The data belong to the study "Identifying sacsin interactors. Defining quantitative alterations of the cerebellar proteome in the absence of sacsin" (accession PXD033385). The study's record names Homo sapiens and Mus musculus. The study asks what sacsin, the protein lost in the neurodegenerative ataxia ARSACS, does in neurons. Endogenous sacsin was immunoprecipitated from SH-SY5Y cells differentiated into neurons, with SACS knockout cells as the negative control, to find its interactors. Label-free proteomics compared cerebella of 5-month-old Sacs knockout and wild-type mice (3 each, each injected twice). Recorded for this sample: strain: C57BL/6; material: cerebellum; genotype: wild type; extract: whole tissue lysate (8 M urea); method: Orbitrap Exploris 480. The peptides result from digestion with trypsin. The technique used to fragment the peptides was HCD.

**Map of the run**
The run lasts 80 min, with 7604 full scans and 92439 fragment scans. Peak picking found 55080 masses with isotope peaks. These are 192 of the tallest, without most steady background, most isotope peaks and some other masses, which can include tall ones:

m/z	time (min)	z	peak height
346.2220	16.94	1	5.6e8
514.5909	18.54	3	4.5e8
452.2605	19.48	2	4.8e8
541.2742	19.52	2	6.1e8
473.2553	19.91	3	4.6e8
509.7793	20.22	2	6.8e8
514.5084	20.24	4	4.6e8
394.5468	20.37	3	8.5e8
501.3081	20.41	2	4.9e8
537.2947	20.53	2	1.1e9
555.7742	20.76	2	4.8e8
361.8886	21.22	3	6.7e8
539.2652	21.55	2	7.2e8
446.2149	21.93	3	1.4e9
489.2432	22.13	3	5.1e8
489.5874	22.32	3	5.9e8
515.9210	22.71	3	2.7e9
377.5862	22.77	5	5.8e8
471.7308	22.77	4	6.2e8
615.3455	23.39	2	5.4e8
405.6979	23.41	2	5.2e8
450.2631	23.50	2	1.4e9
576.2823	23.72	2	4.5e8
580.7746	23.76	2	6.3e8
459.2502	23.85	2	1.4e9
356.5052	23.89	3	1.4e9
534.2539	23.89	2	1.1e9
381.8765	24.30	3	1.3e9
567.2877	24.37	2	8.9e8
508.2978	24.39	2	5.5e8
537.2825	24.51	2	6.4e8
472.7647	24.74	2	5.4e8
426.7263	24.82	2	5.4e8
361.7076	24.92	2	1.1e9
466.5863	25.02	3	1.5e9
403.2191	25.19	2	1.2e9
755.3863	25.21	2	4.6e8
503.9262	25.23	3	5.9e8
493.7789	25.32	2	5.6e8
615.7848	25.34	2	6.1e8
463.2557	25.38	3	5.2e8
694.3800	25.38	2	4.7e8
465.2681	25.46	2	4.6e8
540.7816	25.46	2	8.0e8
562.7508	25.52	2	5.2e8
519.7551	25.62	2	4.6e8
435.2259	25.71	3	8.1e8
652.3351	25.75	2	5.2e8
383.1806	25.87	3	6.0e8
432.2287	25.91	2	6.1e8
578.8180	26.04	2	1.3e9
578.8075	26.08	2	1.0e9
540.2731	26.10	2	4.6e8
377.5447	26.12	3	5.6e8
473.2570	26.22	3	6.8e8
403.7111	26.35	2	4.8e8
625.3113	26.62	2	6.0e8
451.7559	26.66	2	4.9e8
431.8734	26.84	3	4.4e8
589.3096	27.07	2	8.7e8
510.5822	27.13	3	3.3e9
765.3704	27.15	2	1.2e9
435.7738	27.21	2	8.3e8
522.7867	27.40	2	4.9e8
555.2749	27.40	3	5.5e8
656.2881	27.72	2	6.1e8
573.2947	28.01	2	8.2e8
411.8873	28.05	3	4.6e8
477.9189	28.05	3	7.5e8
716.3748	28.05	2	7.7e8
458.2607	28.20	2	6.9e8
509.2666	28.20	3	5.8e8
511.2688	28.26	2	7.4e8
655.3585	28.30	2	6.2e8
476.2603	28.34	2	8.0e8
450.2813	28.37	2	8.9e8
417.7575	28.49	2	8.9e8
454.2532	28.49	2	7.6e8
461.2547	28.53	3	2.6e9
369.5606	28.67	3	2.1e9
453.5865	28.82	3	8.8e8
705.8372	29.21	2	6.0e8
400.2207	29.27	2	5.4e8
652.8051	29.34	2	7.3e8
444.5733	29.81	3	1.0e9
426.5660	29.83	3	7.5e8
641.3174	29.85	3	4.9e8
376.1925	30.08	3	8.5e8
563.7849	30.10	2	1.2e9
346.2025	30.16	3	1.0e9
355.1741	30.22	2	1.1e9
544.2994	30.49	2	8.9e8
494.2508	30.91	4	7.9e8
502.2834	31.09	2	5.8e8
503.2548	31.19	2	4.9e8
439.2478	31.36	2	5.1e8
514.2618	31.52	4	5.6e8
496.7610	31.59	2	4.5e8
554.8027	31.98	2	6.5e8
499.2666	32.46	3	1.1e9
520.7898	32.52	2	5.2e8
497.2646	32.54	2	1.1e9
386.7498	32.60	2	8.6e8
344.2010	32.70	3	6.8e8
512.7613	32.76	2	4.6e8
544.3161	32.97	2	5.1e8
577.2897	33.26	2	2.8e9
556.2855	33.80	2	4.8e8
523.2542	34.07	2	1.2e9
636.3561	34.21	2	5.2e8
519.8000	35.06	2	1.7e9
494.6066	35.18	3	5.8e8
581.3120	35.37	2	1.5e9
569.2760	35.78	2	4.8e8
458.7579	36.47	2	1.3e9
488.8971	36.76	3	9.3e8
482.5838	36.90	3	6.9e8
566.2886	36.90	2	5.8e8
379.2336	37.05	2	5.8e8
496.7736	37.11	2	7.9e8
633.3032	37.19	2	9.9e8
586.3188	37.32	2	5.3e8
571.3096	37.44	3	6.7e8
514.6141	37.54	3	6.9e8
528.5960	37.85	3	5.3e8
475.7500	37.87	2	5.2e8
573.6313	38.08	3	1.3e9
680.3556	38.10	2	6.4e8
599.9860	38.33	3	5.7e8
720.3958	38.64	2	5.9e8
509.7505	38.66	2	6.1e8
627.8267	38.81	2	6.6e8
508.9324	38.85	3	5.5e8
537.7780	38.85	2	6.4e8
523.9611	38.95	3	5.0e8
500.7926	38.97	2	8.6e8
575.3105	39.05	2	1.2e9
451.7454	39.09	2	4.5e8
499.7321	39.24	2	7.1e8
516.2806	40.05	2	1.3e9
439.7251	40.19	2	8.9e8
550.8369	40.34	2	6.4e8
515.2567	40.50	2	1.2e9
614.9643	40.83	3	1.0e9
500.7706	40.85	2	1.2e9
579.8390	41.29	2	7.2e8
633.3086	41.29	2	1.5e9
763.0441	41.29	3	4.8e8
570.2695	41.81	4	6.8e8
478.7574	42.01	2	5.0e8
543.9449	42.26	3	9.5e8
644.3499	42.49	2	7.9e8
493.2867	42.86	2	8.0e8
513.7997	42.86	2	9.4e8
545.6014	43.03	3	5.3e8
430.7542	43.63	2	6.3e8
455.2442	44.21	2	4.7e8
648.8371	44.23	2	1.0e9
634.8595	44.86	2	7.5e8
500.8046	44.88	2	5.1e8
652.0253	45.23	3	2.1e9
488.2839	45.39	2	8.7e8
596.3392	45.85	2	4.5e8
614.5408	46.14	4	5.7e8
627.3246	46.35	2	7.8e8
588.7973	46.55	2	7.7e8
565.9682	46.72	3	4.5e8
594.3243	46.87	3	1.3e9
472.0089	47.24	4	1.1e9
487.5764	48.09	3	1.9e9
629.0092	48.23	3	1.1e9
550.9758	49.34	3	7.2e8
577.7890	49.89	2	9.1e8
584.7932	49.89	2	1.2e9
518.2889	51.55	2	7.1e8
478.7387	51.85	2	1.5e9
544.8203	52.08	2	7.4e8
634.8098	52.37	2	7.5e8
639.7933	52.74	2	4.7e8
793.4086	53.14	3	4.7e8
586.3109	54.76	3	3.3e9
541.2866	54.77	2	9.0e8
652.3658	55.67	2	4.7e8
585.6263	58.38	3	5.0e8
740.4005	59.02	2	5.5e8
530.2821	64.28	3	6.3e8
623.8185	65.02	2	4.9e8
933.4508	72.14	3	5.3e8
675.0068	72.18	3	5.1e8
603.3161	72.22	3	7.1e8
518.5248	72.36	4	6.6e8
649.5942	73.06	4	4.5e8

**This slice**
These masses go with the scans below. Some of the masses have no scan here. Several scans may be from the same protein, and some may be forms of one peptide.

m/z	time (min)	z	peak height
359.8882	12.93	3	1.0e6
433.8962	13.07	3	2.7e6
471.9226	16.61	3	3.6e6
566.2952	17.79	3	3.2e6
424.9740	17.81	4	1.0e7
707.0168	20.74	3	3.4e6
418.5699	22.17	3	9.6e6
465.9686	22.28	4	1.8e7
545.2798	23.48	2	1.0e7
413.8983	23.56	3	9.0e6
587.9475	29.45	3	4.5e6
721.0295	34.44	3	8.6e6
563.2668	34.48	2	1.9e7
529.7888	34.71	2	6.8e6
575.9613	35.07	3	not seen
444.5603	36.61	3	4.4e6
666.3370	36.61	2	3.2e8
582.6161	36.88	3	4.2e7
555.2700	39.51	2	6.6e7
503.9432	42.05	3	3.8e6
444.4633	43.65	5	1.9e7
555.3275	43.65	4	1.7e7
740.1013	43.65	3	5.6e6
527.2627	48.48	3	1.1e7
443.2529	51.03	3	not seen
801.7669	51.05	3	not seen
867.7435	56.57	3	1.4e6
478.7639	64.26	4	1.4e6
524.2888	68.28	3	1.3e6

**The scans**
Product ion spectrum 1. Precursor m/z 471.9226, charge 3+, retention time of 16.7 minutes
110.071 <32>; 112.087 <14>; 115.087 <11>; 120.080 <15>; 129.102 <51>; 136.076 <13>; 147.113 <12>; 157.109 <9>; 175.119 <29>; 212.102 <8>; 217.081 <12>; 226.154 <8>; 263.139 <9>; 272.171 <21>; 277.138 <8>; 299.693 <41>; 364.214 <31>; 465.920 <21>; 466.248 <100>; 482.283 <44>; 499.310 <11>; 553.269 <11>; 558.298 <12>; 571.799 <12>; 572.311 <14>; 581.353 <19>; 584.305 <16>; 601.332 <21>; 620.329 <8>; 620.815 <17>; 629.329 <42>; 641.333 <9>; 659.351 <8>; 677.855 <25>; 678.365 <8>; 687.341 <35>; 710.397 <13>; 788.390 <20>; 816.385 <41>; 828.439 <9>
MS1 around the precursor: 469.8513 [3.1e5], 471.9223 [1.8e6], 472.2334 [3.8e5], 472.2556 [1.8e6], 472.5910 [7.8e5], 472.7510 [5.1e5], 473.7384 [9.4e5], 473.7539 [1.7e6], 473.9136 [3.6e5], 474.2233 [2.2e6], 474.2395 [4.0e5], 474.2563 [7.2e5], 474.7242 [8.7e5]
Assigned peaks: y1 +R 175.119 | y2 +P 272.171 | y4 +AR 499.310 | y5^2+ +V 299.693 | y6^2+ +E 364.214 | y10^2+ 572.311 | y11^2+ +N 629.329 | b5 558.298 | b6 +E 687.341 | b7 +E 816.385 | b10^2+ +VAR 571.799 | b11^2+ +P 620.329 | y1-H2O 157.109 | y4-NH3 482.283 | y5-NH3 581.353 | y6-NH3 710.397 | y11-NH3^2+ 620.815 | a6 659.351 | a7 788.390 | p-H2O^3+ 465.920 | p-NH3^3+ 466.248 | SE internal 217.081 | immonium R-NH3 112.087
Plausible peptides:
#1 RNLSSEEVARPR | 99%

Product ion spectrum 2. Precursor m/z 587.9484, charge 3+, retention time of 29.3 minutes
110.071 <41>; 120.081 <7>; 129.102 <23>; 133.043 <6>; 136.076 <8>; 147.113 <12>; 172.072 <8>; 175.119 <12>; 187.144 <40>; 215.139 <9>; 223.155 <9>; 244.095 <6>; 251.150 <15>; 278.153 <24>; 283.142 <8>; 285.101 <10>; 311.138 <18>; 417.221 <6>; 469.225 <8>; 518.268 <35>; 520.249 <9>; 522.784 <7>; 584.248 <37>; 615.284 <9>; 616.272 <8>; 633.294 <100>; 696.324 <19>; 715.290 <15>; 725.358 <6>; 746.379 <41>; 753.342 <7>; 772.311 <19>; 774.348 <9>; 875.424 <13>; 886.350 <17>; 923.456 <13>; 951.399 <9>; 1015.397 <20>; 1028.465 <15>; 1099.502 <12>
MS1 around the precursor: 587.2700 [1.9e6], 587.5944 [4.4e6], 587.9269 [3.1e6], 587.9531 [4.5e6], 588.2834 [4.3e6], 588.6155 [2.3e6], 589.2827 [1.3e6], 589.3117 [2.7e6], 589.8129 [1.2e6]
Assigned peaks: y1 +K 147.113 | y6 725.358 | y9 +SDT 1028.465 | y10 +A 1099.502 | y14^2+ 774.348 | b2 +TL 215.139 | y1-H2O 129.102 | a2 187.144 | immonium Y 136.076
Plausible peptides:
#1 TLSTM[+15.9949]IASDTSGDYRK | 90%
Further peaks fit a co-eluting peptide: HM[+15.9949]ALDMGNEIDTQNR, charge 3, m/z 587.59; its peaks: y1 175.119 | b2 285.101 | y3 417.221 | b4 469.225 | y4 518.268 | b5 584.248 | y5 633.294 | b6 715.290 | y6 746.379 | b7 772.311 | y7 875.424 | b8 886.350 | b9 1015.397

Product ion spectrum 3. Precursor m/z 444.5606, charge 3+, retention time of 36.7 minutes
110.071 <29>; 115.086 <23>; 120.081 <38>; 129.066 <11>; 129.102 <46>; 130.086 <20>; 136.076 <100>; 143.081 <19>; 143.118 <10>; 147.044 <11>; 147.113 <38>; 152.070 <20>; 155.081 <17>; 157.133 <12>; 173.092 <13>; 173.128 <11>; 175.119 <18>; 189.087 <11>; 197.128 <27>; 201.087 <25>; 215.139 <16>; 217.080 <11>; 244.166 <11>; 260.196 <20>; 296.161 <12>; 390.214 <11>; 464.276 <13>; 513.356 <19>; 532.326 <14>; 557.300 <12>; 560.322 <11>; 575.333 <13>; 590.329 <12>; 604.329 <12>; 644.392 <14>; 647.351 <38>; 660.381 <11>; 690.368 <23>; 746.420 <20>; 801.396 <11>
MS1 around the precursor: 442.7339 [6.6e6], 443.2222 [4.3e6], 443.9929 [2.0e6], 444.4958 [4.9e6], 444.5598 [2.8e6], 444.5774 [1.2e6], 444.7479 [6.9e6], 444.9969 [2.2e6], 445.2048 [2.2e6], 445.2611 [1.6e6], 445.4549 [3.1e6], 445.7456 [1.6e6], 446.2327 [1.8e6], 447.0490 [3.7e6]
Assigned peaks: y1 +K 147.113 | y2 +L 260.196 | y5 +DSI 575.333 | y6 +D 690.368 | y1-H2O 129.102 | y1-NH3 130.086 | y7-NH3 801.396 | b3-H2O 296.161 | a2 215.139
Plausible peptides:
#1 ELAEAQDDSILK | 90%

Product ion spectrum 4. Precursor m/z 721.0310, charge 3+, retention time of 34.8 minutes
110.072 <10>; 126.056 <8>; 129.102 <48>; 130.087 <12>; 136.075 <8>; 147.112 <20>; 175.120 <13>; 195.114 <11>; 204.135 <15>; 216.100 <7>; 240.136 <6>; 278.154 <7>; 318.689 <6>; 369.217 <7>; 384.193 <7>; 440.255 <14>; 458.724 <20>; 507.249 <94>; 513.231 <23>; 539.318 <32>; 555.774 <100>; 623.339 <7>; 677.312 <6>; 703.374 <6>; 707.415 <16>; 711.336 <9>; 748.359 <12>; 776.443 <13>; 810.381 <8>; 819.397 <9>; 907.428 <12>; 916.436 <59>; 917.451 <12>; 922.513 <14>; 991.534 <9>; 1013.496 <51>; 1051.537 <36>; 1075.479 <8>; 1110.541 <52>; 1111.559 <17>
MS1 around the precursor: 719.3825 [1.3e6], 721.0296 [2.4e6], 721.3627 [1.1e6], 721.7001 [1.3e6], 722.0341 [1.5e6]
Assigned peaks: y1 +K 147.112 | y2 +G 204.135 | y7 677.312 | y8 +A 748.359 | y9 +A 819.397 | y10 +P 916.436 | y10^2+ 458.724 | y11 +P 1013.496 | y11^2+ 507.249 | y12 +P 1110.541 | y12^2+ 555.774 | b6 539.318 | b8 +PA 707.415 | b10 +SQ 922.513 | b11 +E 1051.537 | y1-H2O 129.102 | y1-NH3 130.087 | b9-H2O 776.443 | PP internal 195.114 | SQ internal 216.100 | APA internal 240.136 | PSAL internal 369.217 | PSALA internal 440.255 | PASQE internal 513.231
Plausible peptides:
#1 VPSALAPASQEPPPAASAEADGK | 98%

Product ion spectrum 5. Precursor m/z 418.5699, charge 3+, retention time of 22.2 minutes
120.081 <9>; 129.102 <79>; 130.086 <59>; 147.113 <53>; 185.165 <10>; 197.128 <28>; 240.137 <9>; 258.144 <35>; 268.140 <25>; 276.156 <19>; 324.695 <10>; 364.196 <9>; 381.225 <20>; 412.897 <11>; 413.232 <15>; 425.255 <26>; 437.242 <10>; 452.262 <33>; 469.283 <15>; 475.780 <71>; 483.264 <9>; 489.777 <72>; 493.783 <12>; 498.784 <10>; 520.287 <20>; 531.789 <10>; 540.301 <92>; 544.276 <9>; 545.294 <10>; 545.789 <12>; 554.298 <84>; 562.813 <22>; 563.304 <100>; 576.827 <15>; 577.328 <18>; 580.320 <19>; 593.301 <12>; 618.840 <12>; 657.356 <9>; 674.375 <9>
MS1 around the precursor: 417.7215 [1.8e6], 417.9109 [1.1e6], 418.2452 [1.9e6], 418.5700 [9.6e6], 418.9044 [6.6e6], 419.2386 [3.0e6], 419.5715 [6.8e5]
Assigned peaks: y1 +K 147.113 | y2 +E 276.156 | y7^2+ 437.242 | y8^2+ +L 493.783 | b2 +[-17.0265]-QR 268.140 | b3 +L 381.225 | b4 +A 452.262 | b5 +Q 580.320 | b7^2+ +IR 425.255 | b8^2+ +E 489.777 | b9^2+ +E 554.298 | y1-H2O 129.102 | y1-NH3 130.086 | y2-H2O 258.144 | y4-NH3 544.276 | y5-NH3 657.356 | b3-NH3 364.196 | b9-H2O^2+ 545.294 | b9-NH3^2+ 545.789 | p-NH3^3+ 412.897 | p-NH3^3+ isotope 413.232
Plausible peptides:
#1 [-17.0265]-QRLAQIREEK | 99%

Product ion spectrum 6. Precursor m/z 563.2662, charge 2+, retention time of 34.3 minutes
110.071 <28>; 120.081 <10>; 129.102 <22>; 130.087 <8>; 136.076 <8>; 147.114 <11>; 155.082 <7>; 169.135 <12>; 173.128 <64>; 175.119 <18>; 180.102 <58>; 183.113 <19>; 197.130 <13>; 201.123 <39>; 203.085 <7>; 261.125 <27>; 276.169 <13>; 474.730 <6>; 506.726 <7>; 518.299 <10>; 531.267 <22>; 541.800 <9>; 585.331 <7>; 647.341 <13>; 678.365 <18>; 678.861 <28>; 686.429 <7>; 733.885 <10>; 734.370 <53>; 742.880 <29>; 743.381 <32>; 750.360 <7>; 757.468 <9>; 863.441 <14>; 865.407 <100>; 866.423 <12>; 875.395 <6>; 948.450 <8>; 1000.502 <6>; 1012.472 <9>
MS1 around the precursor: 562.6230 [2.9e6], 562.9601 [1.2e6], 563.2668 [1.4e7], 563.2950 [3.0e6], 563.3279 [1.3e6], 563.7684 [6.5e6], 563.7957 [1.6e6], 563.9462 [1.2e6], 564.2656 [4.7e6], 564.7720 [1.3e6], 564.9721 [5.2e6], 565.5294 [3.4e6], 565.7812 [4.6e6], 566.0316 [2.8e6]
Assigned peaks: y1 +R 175.119 | y2 +T 276.169 | y4 +LE 518.299 | y5 +E 647.341 | y6 +S 734.370 | y7 +M 865.407 | y8^2+ +M[+15.9949] 506.726 | b2 +LM[+15.9949] 261.125 | y8-CH4SO 948.450 | y8-CH4SO^2+ 474.730 | b2-CH4SO 197.130 | p-CH4SO^2+ 531.267
Plausible peptides:
#1 LM[+15.9949]MSELETR | 99%

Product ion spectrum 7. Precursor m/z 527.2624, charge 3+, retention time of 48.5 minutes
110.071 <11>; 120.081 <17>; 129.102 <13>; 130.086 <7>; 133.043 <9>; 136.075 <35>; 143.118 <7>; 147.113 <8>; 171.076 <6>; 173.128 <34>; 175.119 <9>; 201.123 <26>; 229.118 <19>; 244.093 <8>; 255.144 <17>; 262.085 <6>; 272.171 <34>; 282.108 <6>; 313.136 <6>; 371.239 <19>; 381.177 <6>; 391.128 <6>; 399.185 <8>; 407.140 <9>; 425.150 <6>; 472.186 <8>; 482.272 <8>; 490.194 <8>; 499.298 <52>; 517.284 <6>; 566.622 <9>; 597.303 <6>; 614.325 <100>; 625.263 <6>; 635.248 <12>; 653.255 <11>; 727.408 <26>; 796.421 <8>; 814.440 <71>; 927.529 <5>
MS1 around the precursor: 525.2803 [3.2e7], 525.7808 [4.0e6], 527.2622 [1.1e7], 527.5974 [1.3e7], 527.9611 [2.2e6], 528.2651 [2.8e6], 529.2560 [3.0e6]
Assigned peaks: y1 +R 175.119 | y2 +P 272.171 | y3 +V 371.239 | y4 +Q 499.298 | y5 +D 614.325 | y6 +I 727.408 | y7 +S 814.440 | y8 +I 927.529 | b2 +VE 229.118 | b4 +C[+57.0215]T 490.194 | b5 +Y 653.255 | y2-NH3 255.144 | y4-NH3 482.272 | y5-NH3 597.303 | b4-H2O 472.186 | b5-H2O 635.248 | a2 201.123 | a5 625.263 | DQ internal 244.093 | C[+57.0215]T internal 262.085 | EC[+57.0215]T internal 391.128 | C[+57.0215]TY-H2O internal 407.140 | C[+57.0215]TY internal 425.150 | immonium C(cam) 133.043 | immonium Y 136.075
Plausible peptides:
#1 VEC[+57.0215]TYISIDQVPR | 99%

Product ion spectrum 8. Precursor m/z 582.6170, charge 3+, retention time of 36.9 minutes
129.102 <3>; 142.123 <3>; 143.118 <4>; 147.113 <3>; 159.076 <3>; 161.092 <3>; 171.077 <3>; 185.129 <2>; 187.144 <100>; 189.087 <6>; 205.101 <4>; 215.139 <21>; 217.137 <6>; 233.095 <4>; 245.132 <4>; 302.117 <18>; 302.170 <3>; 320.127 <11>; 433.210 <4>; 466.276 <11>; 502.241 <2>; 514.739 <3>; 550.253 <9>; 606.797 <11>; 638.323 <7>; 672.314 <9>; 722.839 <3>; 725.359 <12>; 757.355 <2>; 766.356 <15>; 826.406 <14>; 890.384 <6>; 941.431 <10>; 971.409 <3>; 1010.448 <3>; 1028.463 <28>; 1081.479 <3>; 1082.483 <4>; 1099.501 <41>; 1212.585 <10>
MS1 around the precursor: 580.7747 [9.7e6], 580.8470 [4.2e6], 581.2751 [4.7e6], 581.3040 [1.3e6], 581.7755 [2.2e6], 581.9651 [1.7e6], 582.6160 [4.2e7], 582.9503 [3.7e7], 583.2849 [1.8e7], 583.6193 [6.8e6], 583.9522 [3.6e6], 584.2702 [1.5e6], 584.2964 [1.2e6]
Compared with scan 2, this peptide measures about 15.99 Da lighter. Shared peaks include scan 2's b2, y1, y6, y9 and y10. Moved by the same mass, divided by the ion's charge: that scan's y14^2+ to 766.356.
Assigned peaks: y1 +K 147.113 | y3 +YR 466.276 | y5 +GD 638.323 | y6 +S 725.359 | y7 +T 826.406 | y8 +D 941.431 | y9 +S 1028.463 | y9^2+ 514.739 | y10 +A 1099.501 | y10^2+ 550.253 | y11 +I 1212.585 | y11^2+ 606.797 | y12^2+ +M 672.314 | y13^2+ +T 722.839 | y14^2+ +S 766.356 | b2 +TL 215.139 | b3 +S 302.170 | y1-H2O 129.102 | y9-H2O 1010.448 | y10-NH3 1082.483 | y14-H2O^2+ 757.355 | a2 187.144 | AS internal 159.076 | ST-CO internal 161.092 | ST-H2O internal 171.077 | IA internal 185.129 | ST internal 189.087 | TM-CO internal 205.101 | MI-CO internal 217.137 | TM internal 233.095 | MI internal 245.132 | STM-H2O internal 302.117 | STM internal 320.127 | LSTM internal 433.210
Plausible peptides:
#1 TLSTMIASDTSGDYRK | 99%

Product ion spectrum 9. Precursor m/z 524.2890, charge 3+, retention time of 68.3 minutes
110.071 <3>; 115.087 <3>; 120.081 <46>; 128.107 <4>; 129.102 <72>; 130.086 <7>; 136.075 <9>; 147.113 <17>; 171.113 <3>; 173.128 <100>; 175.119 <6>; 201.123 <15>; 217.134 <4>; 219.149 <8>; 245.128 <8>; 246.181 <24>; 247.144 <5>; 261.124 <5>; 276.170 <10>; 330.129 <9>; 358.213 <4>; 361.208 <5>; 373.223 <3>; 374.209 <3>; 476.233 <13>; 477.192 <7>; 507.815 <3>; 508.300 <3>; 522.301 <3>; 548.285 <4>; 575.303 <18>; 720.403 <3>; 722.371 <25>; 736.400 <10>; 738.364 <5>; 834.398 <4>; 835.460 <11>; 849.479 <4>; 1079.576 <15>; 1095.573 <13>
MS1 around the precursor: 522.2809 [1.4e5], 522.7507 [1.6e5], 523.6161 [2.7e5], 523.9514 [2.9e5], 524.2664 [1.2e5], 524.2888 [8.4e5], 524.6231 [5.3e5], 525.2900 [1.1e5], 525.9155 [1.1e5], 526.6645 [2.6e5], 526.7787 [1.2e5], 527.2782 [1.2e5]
Assigned peaks: y1 +K 147.113 | y2 +V 246.181 | y3 +D 361.208 | y4 +D 476.233 | y5 +V 575.303 | y6 +F 722.371 | y7 +I 835.460 | y9 +P[+15.9949]F 1095.573 | y9^2+ 548.285 | b2 +SI 201.123 | b6 736.400 | b7 +I 849.479 | y1-H2O 129.102 | y1-NH3 130.086 | a2 173.128 | FV-CO internal 219.149 | FV internal 247.144 | P[+15.9949]F internal 261.124 | FK internal 276.170 | VDD internal 330.129 | P[+15.9949]FI internal 374.209 | immonium F 120.081
Plausible peptides:
#1 SIFKP[+15.9949]FIFVDDVK | 75%

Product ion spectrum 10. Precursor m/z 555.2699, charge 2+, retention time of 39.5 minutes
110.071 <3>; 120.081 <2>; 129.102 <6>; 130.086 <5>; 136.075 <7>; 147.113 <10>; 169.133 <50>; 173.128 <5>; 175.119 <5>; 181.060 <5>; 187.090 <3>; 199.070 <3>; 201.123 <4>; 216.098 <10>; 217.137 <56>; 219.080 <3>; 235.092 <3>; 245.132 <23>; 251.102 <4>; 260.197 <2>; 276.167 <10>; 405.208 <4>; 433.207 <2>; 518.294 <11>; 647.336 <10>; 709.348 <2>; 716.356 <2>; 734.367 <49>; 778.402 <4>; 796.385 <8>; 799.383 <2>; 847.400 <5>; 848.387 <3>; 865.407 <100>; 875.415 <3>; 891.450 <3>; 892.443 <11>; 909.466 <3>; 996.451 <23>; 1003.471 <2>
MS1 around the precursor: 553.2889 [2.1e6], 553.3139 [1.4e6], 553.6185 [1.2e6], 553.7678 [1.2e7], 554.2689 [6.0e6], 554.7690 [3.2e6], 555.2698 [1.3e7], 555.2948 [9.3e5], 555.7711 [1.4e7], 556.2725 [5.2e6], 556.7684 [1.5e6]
Against scan 6, the neutral mass is about 15.99 Da lighter. Recurring here: that scan's y1, y2, y4, y5, y6 and y7. Shifted by that mass: scan 6's b2 to 245.132.
Assigned peaks: y1 +R 175.119 | y2 +T 276.167 | y3 +E 405.208 | y4 +L 518.294 | y5 +E 647.336 | y6 +S 734.367 | y7 +M 865.407 | y7^2+ 433.207 | y8 +M 996.451 | b2 +LM 245.132 | y6-H2O 716.356 | y7-H2O 847.400 | y7-NH3 848.387 | a2 217.137 | MS internal 219.080
Plausible peptides:
#1 LMMSELETR | 99%

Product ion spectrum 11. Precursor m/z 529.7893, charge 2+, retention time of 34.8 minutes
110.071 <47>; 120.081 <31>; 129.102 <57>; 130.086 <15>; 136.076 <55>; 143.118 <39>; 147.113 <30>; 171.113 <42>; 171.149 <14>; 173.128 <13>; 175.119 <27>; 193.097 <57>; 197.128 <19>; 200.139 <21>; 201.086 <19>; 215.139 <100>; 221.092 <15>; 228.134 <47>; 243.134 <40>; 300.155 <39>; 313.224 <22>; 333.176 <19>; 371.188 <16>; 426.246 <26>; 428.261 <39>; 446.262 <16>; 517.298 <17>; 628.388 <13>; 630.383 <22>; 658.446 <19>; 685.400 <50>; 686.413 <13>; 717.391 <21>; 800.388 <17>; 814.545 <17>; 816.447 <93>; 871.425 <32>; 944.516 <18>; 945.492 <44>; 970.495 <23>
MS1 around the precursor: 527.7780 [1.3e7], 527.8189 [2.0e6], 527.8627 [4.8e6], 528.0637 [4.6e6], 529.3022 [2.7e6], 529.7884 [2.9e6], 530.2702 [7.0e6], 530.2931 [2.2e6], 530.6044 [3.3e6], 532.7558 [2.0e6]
Assigned peaks: y1 +K 147.113 | y3 +AD 333.176 | y4 +L 446.262 | y5 +A 517.298 | y6 +L 630.383 | y8 +GE 816.447 | y9 +E 945.492 | b2 +LE 243.134 | b3 +G 300.155 | y1-H2O 129.102 | y1-NH3 130.086 | a2 215.139
Plausible peptides:
#1 LEGELALADK | 99%

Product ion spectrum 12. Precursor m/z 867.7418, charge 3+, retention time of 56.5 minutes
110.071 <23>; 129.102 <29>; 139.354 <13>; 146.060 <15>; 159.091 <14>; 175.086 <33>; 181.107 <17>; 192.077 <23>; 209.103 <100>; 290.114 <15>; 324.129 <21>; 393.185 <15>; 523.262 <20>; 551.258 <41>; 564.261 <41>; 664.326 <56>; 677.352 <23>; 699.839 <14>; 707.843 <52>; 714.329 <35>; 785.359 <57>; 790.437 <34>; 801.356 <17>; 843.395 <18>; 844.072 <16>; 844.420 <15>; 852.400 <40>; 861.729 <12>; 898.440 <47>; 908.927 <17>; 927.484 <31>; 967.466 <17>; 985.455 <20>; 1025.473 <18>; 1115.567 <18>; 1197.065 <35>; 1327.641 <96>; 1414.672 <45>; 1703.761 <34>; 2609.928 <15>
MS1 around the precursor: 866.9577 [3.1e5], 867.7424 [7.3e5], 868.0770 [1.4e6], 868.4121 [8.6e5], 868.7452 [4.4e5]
Assigned peaks: y6 564.261 | y7 +L 677.352 | y8 +L 790.437 | y9 +H 927.484 | y11 +ST 1115.567 | y13 +PD 1327.641 | y13^2+ 664.326 | y14 +S 1414.672 | y14^2+ 707.843 | y16 +SW[+15.9949] 1703.761 | y16^2+ 852.400 | y17^2+ +I 908.927 | y23^2+ 1197.065 | b2 +AH 209.103 | b3 +D 324.129 | b6 +GGI 551.258 | b7 +Y 714.329 | b8 +A 785.359 | b8^2+ 393.185 | b9 +I 898.440 | b10 +S 985.455 | y1-H2O 129.102 | y16-H2O^2+ 843.395 | b10-H2O 967.466 | a2 181.107 | a6 523.262 | p-H2O^3+ 861.729 | SW[+15.9949] internal 290.114 | immonium H 110.071 | immonium W 159.091
Plausible peptides:
#1 AHDGGIYAISW[+15.9949]SPDSTHLLSASGDK | 90%

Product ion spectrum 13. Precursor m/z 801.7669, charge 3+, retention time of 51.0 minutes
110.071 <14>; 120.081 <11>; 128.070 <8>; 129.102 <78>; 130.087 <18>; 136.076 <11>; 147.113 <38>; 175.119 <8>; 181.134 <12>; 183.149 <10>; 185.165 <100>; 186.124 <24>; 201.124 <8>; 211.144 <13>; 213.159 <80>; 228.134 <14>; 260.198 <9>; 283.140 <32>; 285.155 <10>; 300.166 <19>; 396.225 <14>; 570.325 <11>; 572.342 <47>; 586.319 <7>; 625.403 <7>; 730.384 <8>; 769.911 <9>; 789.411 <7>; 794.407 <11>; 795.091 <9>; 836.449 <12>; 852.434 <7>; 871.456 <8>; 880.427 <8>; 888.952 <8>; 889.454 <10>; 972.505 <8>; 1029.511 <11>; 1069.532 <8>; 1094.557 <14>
Assigned peaks: nothing assigned
Plausible peptides: no peptide assigned

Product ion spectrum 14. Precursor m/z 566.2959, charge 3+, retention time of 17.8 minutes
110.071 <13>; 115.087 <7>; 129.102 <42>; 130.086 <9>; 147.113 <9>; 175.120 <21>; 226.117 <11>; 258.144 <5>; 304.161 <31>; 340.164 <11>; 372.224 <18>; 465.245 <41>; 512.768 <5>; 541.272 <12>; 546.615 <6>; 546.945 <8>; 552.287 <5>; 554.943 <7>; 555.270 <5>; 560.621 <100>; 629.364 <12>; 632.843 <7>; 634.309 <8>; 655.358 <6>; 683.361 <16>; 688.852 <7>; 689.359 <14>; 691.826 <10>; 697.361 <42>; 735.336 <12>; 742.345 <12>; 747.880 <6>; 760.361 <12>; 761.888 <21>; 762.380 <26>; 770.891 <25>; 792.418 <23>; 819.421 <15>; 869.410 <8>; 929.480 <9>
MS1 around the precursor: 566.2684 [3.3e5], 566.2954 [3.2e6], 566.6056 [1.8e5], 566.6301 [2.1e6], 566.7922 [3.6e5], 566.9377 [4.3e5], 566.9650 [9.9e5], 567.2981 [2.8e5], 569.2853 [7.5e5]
Assigned peaks: y1 +R 175.120 | y2 +E 304.161 | y11^2+ 689.359 | y12^2+ +Y 770.891 | b10^2+ 632.843 | b11^2+ +E 697.361 | b12^2+ +E 761.888 | y7-NH3 869.410 | y12-NH3^2+ 762.380 | b11-NH3^2+ 688.852 | p-NH3^3+ 560.621
Plausible peptides:
#1 RYSYLKPRAEEER | 99%
Further peaks fit a co-eluting peptide: TTHYGSLPQK, charge 2, m/z 566.29; its peaks: y1 147.113 | b3 340.164 | y3 372.224 | y6 629.364 | b7 760.361 | y8 929.480

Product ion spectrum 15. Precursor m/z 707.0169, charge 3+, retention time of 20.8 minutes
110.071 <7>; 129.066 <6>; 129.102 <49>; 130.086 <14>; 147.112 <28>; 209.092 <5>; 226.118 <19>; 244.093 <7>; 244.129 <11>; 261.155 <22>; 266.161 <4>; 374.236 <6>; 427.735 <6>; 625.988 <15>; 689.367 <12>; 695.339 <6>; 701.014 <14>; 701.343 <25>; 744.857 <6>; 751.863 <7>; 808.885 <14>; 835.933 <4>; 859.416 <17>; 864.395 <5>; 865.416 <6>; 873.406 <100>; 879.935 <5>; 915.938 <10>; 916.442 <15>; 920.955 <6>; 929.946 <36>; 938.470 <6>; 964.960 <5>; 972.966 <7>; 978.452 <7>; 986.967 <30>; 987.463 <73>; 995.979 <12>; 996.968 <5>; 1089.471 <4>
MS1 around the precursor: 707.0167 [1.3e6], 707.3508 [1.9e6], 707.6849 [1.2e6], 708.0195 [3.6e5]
Assigned peaks: y1 +K 147.112 | y2 +N 261.155 | y3 +I 374.236 | y17^2+ 938.470 | y17^3+ 625.988 | y18^2+ +D 995.979 | b2 +GA 129.066 | b3 +D 244.093 | b14^2+ 744.857 | b16^2+ +GA 808.885 | b17^2+ +E 873.406 | b18^2+ +I 929.946 | b19^2+ +N 986.967 | y1-H2O 129.102 | y1-NH3 130.086 | y2-NH3 244.129 | y15-NH3^2+ 835.933 | y18-NH3^2+ 987.463 | b17-H2O^2+ 864.395 | b18-H2O^2+ 920.955 | b19-NH3^2+ 978.452 | p-H2O^3+ 701.014 | p-NH3^3+ 701.343
Plausible peptides:
#1 GADTSSADRQTRLEGAEINK | 90%

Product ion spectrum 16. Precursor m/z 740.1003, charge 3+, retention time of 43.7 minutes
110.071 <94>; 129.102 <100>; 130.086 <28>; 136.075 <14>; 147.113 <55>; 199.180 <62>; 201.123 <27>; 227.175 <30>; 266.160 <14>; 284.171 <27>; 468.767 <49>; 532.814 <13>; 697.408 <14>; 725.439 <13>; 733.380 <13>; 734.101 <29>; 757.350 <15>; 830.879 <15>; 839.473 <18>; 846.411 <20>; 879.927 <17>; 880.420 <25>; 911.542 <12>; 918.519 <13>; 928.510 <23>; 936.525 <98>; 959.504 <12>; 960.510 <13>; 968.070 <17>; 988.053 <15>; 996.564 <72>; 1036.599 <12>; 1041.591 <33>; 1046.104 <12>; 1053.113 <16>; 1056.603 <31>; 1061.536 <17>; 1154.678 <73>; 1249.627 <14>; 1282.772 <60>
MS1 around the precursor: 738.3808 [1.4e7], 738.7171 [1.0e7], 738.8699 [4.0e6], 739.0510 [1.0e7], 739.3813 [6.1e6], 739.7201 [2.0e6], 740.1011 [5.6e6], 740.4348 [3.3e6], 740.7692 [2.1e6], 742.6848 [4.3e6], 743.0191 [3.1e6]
Assigned peaks: y1 +K 147.113 | y2 +H 284.171 | y8 839.473 | y9 +P 936.525 | y9^2+ 468.767 | y10^2+ +K 532.814 | y18^2+ 996.564 | y19^2+ +L 1053.113 | b2 +IL 227.175 | b8 928.510 | b9 +L 1041.591 | b10 +L 1154.678 | b11 +K 1282.772 | b18^2+ 968.070 | b19^2+ +H 1036.599 | y1-H2O 129.102 | y1-NH3 130.086 | y2-H2O 266.160 | y9-H2O 918.519 | y18-NH3^2+ 988.053 | a2 199.180 | p-H2O^3+ 734.101 | LS internal 201.123 | immonium H 110.071
Plausible peptides:
#1 ILSTIDRELLKPNASVALHK | 99%

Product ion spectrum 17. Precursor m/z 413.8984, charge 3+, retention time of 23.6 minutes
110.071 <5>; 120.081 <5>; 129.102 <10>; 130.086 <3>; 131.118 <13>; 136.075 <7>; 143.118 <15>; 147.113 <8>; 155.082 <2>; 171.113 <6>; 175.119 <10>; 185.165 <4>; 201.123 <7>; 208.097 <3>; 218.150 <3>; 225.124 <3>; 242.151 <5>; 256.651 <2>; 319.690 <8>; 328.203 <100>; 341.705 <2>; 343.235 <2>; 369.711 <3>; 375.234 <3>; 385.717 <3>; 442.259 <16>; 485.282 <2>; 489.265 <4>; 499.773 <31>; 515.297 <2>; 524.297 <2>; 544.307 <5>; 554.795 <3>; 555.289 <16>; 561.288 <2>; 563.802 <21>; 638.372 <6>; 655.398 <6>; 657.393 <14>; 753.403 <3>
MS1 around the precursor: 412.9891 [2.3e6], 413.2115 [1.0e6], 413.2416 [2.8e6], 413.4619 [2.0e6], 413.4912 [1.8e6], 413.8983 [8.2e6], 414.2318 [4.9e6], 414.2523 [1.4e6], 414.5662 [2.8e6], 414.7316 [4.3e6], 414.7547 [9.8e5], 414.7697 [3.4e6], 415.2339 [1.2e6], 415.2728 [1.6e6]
Assigned peaks: y1 +R 175.119 | y5 655.398 | y5^2+ 328.203 | y6^2+ +D 385.717 | y7^2+ +I 442.259 | y8^2+ +D 499.773 | y9^2+ +Q 563.802 | b2 +LQ 242.151 | y5-NH3 638.372 | y5-NH3^2+ 319.690 | y6-NH3 753.403 | y9-H2O^2+ 554.795 | y9-NH3^2+ 555.289 | b2-NH3 225.124
Plausible peptides:
#1 LQDIDPQRVR | 99%

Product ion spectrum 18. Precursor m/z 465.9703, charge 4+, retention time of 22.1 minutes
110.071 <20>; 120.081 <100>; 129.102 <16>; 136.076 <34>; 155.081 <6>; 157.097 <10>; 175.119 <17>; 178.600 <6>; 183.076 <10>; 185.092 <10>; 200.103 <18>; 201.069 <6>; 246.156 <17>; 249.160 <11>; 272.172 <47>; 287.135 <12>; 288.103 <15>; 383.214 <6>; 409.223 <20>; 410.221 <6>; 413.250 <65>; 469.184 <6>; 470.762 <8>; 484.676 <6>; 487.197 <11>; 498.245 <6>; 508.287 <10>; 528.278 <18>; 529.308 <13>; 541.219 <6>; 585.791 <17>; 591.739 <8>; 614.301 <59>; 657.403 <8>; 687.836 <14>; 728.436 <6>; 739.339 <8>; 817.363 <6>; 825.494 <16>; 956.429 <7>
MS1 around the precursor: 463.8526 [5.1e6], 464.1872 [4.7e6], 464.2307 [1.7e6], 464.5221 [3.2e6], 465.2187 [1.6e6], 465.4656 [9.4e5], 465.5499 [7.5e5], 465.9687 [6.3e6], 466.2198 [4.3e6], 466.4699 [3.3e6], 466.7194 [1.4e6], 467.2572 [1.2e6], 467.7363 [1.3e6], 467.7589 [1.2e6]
Assigned peaks: y1 +R 175.119 | y2 +P 272.172 | y4 +KE 529.308 | y5 +K 657.403 | y6 +A 728.436 | y7 +P 825.494 | y7^2+ 413.250 | y8^2+ +D 470.762 | y9^2+ +D 528.278 | y10^2+ +D 585.791 | y11^2+ +G 614.301 | y12^2+ +F 687.836 | y13^2+ +C 739.339 | b2 +AQ 200.103 | b3 +S 287.135 | b5 +PC 487.197 | b2-NH3 183.076 | b5-H2O 469.184 | SP-CO internal 157.097 | SP internal 185.092 | PC internal 201.069 | SPC internal 288.103 | immonium F 120.081
Plausible peptides:
#1 AQSPCFGDDDPAKKEPR | 99%

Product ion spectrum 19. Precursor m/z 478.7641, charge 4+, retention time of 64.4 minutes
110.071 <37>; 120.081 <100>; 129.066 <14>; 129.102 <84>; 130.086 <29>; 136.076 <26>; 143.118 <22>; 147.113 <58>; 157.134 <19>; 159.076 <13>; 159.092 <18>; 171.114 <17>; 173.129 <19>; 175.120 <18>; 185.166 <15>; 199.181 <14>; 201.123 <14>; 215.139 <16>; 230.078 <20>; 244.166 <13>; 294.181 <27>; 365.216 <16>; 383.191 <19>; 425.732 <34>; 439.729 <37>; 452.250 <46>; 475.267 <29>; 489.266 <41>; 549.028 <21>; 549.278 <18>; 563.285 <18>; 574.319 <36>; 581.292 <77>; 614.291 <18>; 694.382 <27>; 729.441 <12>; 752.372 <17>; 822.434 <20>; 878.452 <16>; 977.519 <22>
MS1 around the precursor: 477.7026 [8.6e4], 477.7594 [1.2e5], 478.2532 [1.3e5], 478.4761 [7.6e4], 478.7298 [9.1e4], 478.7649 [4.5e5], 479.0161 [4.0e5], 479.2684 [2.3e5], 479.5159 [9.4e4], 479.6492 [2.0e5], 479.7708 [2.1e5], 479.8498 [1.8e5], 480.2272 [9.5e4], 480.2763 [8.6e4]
Assigned peaks: y1 +K 147.113 | y2 +F 294.181 | y3 +A 365.216 | y4 +S 452.250 | y5 +E 581.292 | y6 +L 694.382 | y8 +GA 822.434 | b6^2+ 383.191 | b7 +L 878.452 | b7^2+ 439.729 | b8 +V 977.519 | b8^2+ 489.266 | b10^2+ +IG 574.319 | y1-H2O 129.102 | y1-NH3 130.086 | y5-H2O 563.285 | GA internal 129.066 | IG-CO internal 143.118 | SA internal 159.076 | IG internal 171.114 | immonium H 110.071 | immonium F 120.081
Plausible peptides:
#1 KIPHEC[+57.0215]LVIGALESAFK | 99%

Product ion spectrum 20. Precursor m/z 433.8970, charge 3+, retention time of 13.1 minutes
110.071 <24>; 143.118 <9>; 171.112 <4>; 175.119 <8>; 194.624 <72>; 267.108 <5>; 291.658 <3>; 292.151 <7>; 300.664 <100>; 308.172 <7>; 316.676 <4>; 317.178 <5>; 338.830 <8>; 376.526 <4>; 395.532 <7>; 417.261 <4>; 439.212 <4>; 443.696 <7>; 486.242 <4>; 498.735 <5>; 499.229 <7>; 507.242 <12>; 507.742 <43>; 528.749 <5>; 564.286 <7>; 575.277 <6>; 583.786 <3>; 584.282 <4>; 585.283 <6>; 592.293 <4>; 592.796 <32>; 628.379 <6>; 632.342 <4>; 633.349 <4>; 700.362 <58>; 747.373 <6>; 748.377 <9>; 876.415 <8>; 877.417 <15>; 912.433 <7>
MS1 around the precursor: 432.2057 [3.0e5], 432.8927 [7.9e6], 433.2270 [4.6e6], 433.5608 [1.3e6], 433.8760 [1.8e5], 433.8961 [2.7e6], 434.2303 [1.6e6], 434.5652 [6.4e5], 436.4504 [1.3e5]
Assigned peaks: y1 +R 175.119 | y3^2+ +GR 194.624 | y5^2+ +PD 300.664 | b6 700.362 | b8 +PD 912.433 | y4-NH3 486.242 | y5-H2O^2+ 291.658 | y5-NH3^2+ 292.151 | y10-NH3^2+ 585.283
Plausible peptides:
#1 ISREVDPDGRR | 80%

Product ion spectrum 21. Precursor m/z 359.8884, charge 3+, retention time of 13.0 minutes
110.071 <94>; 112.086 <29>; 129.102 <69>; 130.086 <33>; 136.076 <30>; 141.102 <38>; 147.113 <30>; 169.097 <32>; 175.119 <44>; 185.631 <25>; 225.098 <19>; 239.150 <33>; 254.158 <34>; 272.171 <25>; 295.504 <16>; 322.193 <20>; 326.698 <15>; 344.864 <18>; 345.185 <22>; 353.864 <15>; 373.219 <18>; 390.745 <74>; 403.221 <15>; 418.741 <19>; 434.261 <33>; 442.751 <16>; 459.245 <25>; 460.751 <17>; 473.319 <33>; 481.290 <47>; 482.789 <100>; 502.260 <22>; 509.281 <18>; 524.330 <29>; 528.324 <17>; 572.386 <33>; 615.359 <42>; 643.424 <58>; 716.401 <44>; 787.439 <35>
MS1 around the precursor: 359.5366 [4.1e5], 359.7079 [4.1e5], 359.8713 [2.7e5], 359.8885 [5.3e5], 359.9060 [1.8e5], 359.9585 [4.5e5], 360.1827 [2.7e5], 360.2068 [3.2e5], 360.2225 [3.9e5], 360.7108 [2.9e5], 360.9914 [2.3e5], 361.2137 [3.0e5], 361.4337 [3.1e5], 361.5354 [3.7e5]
Assigned peaks: y1 +K 147.113 | y4 +VAR 473.319 | y5 +V 572.386 | y6 +A 643.424 | y7^2+ +H 390.745 | y8^2+ +S 434.261 | y9^2+ +P 482.789 | y9^3+ 322.193 | y1-H2O 129.102 | y1-NH3 130.086 | immonium H 110.071 | immonium R-NH3 112.086
Plausible peptides:
#1 IPSHAVVARK | 99%

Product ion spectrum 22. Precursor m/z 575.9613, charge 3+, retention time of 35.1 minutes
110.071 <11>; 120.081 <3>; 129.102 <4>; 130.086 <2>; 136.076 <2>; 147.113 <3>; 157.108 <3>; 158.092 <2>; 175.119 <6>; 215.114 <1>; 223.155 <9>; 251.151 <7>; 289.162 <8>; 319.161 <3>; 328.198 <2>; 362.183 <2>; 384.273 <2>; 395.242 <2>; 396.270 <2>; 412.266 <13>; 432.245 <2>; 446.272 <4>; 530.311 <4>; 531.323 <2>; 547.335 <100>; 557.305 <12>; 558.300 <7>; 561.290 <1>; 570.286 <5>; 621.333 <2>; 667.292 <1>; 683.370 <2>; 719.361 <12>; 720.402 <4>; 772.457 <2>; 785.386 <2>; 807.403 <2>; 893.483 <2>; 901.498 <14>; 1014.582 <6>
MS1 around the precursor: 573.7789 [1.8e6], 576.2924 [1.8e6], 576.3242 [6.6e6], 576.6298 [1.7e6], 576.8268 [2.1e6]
Assigned peaks: y1 +R 175.119 | y2 +N 289.162 | y13^2+ 785.386 | b5 667.292 | b12^2+ 719.361 | y1-H2O 157.108 | y1-NH3 158.092 | p-NH3^3+ 570.286 | immonium Y 136.076
Plausible peptides:
#1 RMSEYITTALRDNR | 90%
Further peaks fit a co-eluting peptide: HIEIQVLGDK, charge 2, m/z 576.32; its peaks: y1 147.113 | b2 251.151 | y3 319.161 | y4 432.245 | b5 621.333 | b6 720.402 | y7 772.457 | y8 901.498 | y9 1014.582

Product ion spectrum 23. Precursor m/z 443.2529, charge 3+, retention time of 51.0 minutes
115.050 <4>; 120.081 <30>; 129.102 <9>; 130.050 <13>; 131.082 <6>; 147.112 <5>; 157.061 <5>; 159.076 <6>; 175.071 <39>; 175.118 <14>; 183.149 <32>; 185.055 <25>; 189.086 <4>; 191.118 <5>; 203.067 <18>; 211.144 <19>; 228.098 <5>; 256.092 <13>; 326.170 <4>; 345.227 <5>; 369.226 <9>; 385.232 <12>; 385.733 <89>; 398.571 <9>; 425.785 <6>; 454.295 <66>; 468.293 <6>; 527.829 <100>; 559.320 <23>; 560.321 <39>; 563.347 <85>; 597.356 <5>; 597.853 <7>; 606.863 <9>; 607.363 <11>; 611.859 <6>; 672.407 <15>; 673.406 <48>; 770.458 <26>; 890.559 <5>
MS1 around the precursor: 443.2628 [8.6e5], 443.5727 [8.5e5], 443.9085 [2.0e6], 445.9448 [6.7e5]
Assigned peaks: y1 +R 175.118 | y3 +PP 369.226 | y4 +V 468.293 | y7^2+ +LLR 425.785 | y8^2+ +G 454.295 | y9^2+ +F 527.829 | y10^2+ +A 563.347 | y11^2+ +S 606.863 | b2 +DS 203.067 | y5-NH3 607.363 | y8-NH3 890.559 | y11-H2O^2+ 597.853 | b2-H2O 185.055 | b3-H2O 256.092 | a2 175.071 | SA-CO internal 131.082 | SA internal 159.076 | immonium F 120.081
Plausible peptides:
#1 DSAFGLLRVPPR | 99%

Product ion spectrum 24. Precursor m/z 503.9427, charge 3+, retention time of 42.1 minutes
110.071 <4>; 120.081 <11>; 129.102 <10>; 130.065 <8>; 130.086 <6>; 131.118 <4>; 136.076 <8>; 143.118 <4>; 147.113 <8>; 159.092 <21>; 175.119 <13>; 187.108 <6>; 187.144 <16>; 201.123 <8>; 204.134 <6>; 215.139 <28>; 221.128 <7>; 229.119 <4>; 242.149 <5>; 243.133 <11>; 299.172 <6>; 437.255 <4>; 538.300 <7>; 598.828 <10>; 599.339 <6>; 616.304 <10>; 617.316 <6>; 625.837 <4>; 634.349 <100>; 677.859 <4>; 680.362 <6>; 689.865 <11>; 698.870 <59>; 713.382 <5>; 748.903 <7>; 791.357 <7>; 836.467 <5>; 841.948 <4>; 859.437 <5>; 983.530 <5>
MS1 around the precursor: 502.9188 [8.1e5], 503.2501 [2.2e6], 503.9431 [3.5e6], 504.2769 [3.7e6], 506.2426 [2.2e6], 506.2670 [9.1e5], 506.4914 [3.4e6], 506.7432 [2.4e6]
Assigned peaks: y1 +R 175.119 | y3 +YV 437.255 | y4 +T 538.300 | y7 +GQL 836.467 | y8 +F 983.530 | y10^2+ +GR 598.828 | y11^2+ +A 634.349 | y12^2+ +E 698.870 | b2 +LE 243.133 | b8 859.437 | y11-NH3^2+ 625.837 | y12-H2O^2+ 689.865 | b7-H2O 713.382 | a2 215.139 | QL internal 242.149 | GQL internal 299.172 | immonium F 120.081 | immonium Y 136.076
Plausible peptides:
#1 LEAGRFGQLTYVR | 99%

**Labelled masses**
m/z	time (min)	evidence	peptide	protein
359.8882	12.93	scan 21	IPSHAVVARK	Tf
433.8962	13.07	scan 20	ISREVDPDGRR (uncertain)	Dnm1l, if the peptide is right
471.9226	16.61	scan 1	RNLSSEEVARPR	Sgip1
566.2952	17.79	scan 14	RYSYLKPRAEEER	Atp5me
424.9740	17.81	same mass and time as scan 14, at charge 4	RYSYLKPRAEEER	Atp5me
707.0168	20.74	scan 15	GADTSSADRQTRLEGAEINK	Kif2a
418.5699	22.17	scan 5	[-17.0265]-QRLAQIREEK	Dync1i1 (or a close relative)
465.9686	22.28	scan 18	AQSPCFGDDDPAKKEPR	Scrn1
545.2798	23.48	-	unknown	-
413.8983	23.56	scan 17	LQDIDPQRVR	Lgi3
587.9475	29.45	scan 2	TLSTM[+15.9949]IASDTSGDYRK	Anxa7
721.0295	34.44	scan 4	VPSALAPASQEPPPAASAEADGK	Dnm1l
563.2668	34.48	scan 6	LM[+15.9949]MSELETR	Ak4
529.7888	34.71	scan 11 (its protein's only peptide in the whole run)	LEGELALADK	Ahnak2 (rests on one peptide)
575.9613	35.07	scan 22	RMSEYITTALRDNR	Rundc3a
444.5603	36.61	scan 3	ELAEAQDDSILK	Atp5me
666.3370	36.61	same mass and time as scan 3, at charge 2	ELAEAQDDSILK	Atp5me
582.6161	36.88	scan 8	TLSTMIASDTSGDYRK	Anxa7
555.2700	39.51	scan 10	LMMSELETR	Ak4
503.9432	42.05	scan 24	LEAGRFGQLTYVR	Gfm1
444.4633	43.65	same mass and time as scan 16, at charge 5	ILSTIDRELLKPNASVALHK	Psmc4
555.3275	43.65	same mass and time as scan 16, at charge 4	ILSTIDRELLKPNASVALHK	Psmc4
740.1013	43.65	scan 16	ILSTIDRELLKPNASVALHK	Psmc4
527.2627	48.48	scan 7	VEC[+57.0215]TYISIDQVPR	Scrn1
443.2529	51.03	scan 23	DSAFGLLRVPPR	Tf
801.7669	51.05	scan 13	unknown	-
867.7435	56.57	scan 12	AHDGGIYAISW[+15.9949]SPDSTHLLSASGDK	Wdr1
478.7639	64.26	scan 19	KIPHEC[+57.0215]LVIGALESAFK	Ppm1h
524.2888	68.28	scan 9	SIFKP[+15.9949]FIFVDDVK (uncertain)	Scrn1, if the peptide is right

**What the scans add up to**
- Scans 3 and 14: 2 peptides of ATP synthase F(0) complex subunit e, mitochondrial (Atp5me, Q06185). These scans cover residues 29-41 and 60-71 of its 71 residues.
- Scans 7 and 18: 2 peptides of Secernin-1 (Scrn1, Q9CZC8). These scans cover residues 52-64 and 320-336 of its 414 residues. Scan 9 may belong here too.
- Scans 21 and 23: 2 peptides of Serotransferrin (Tf, Q921I1). These scans cover residues 265-274 and 316-327 of its 697 residues.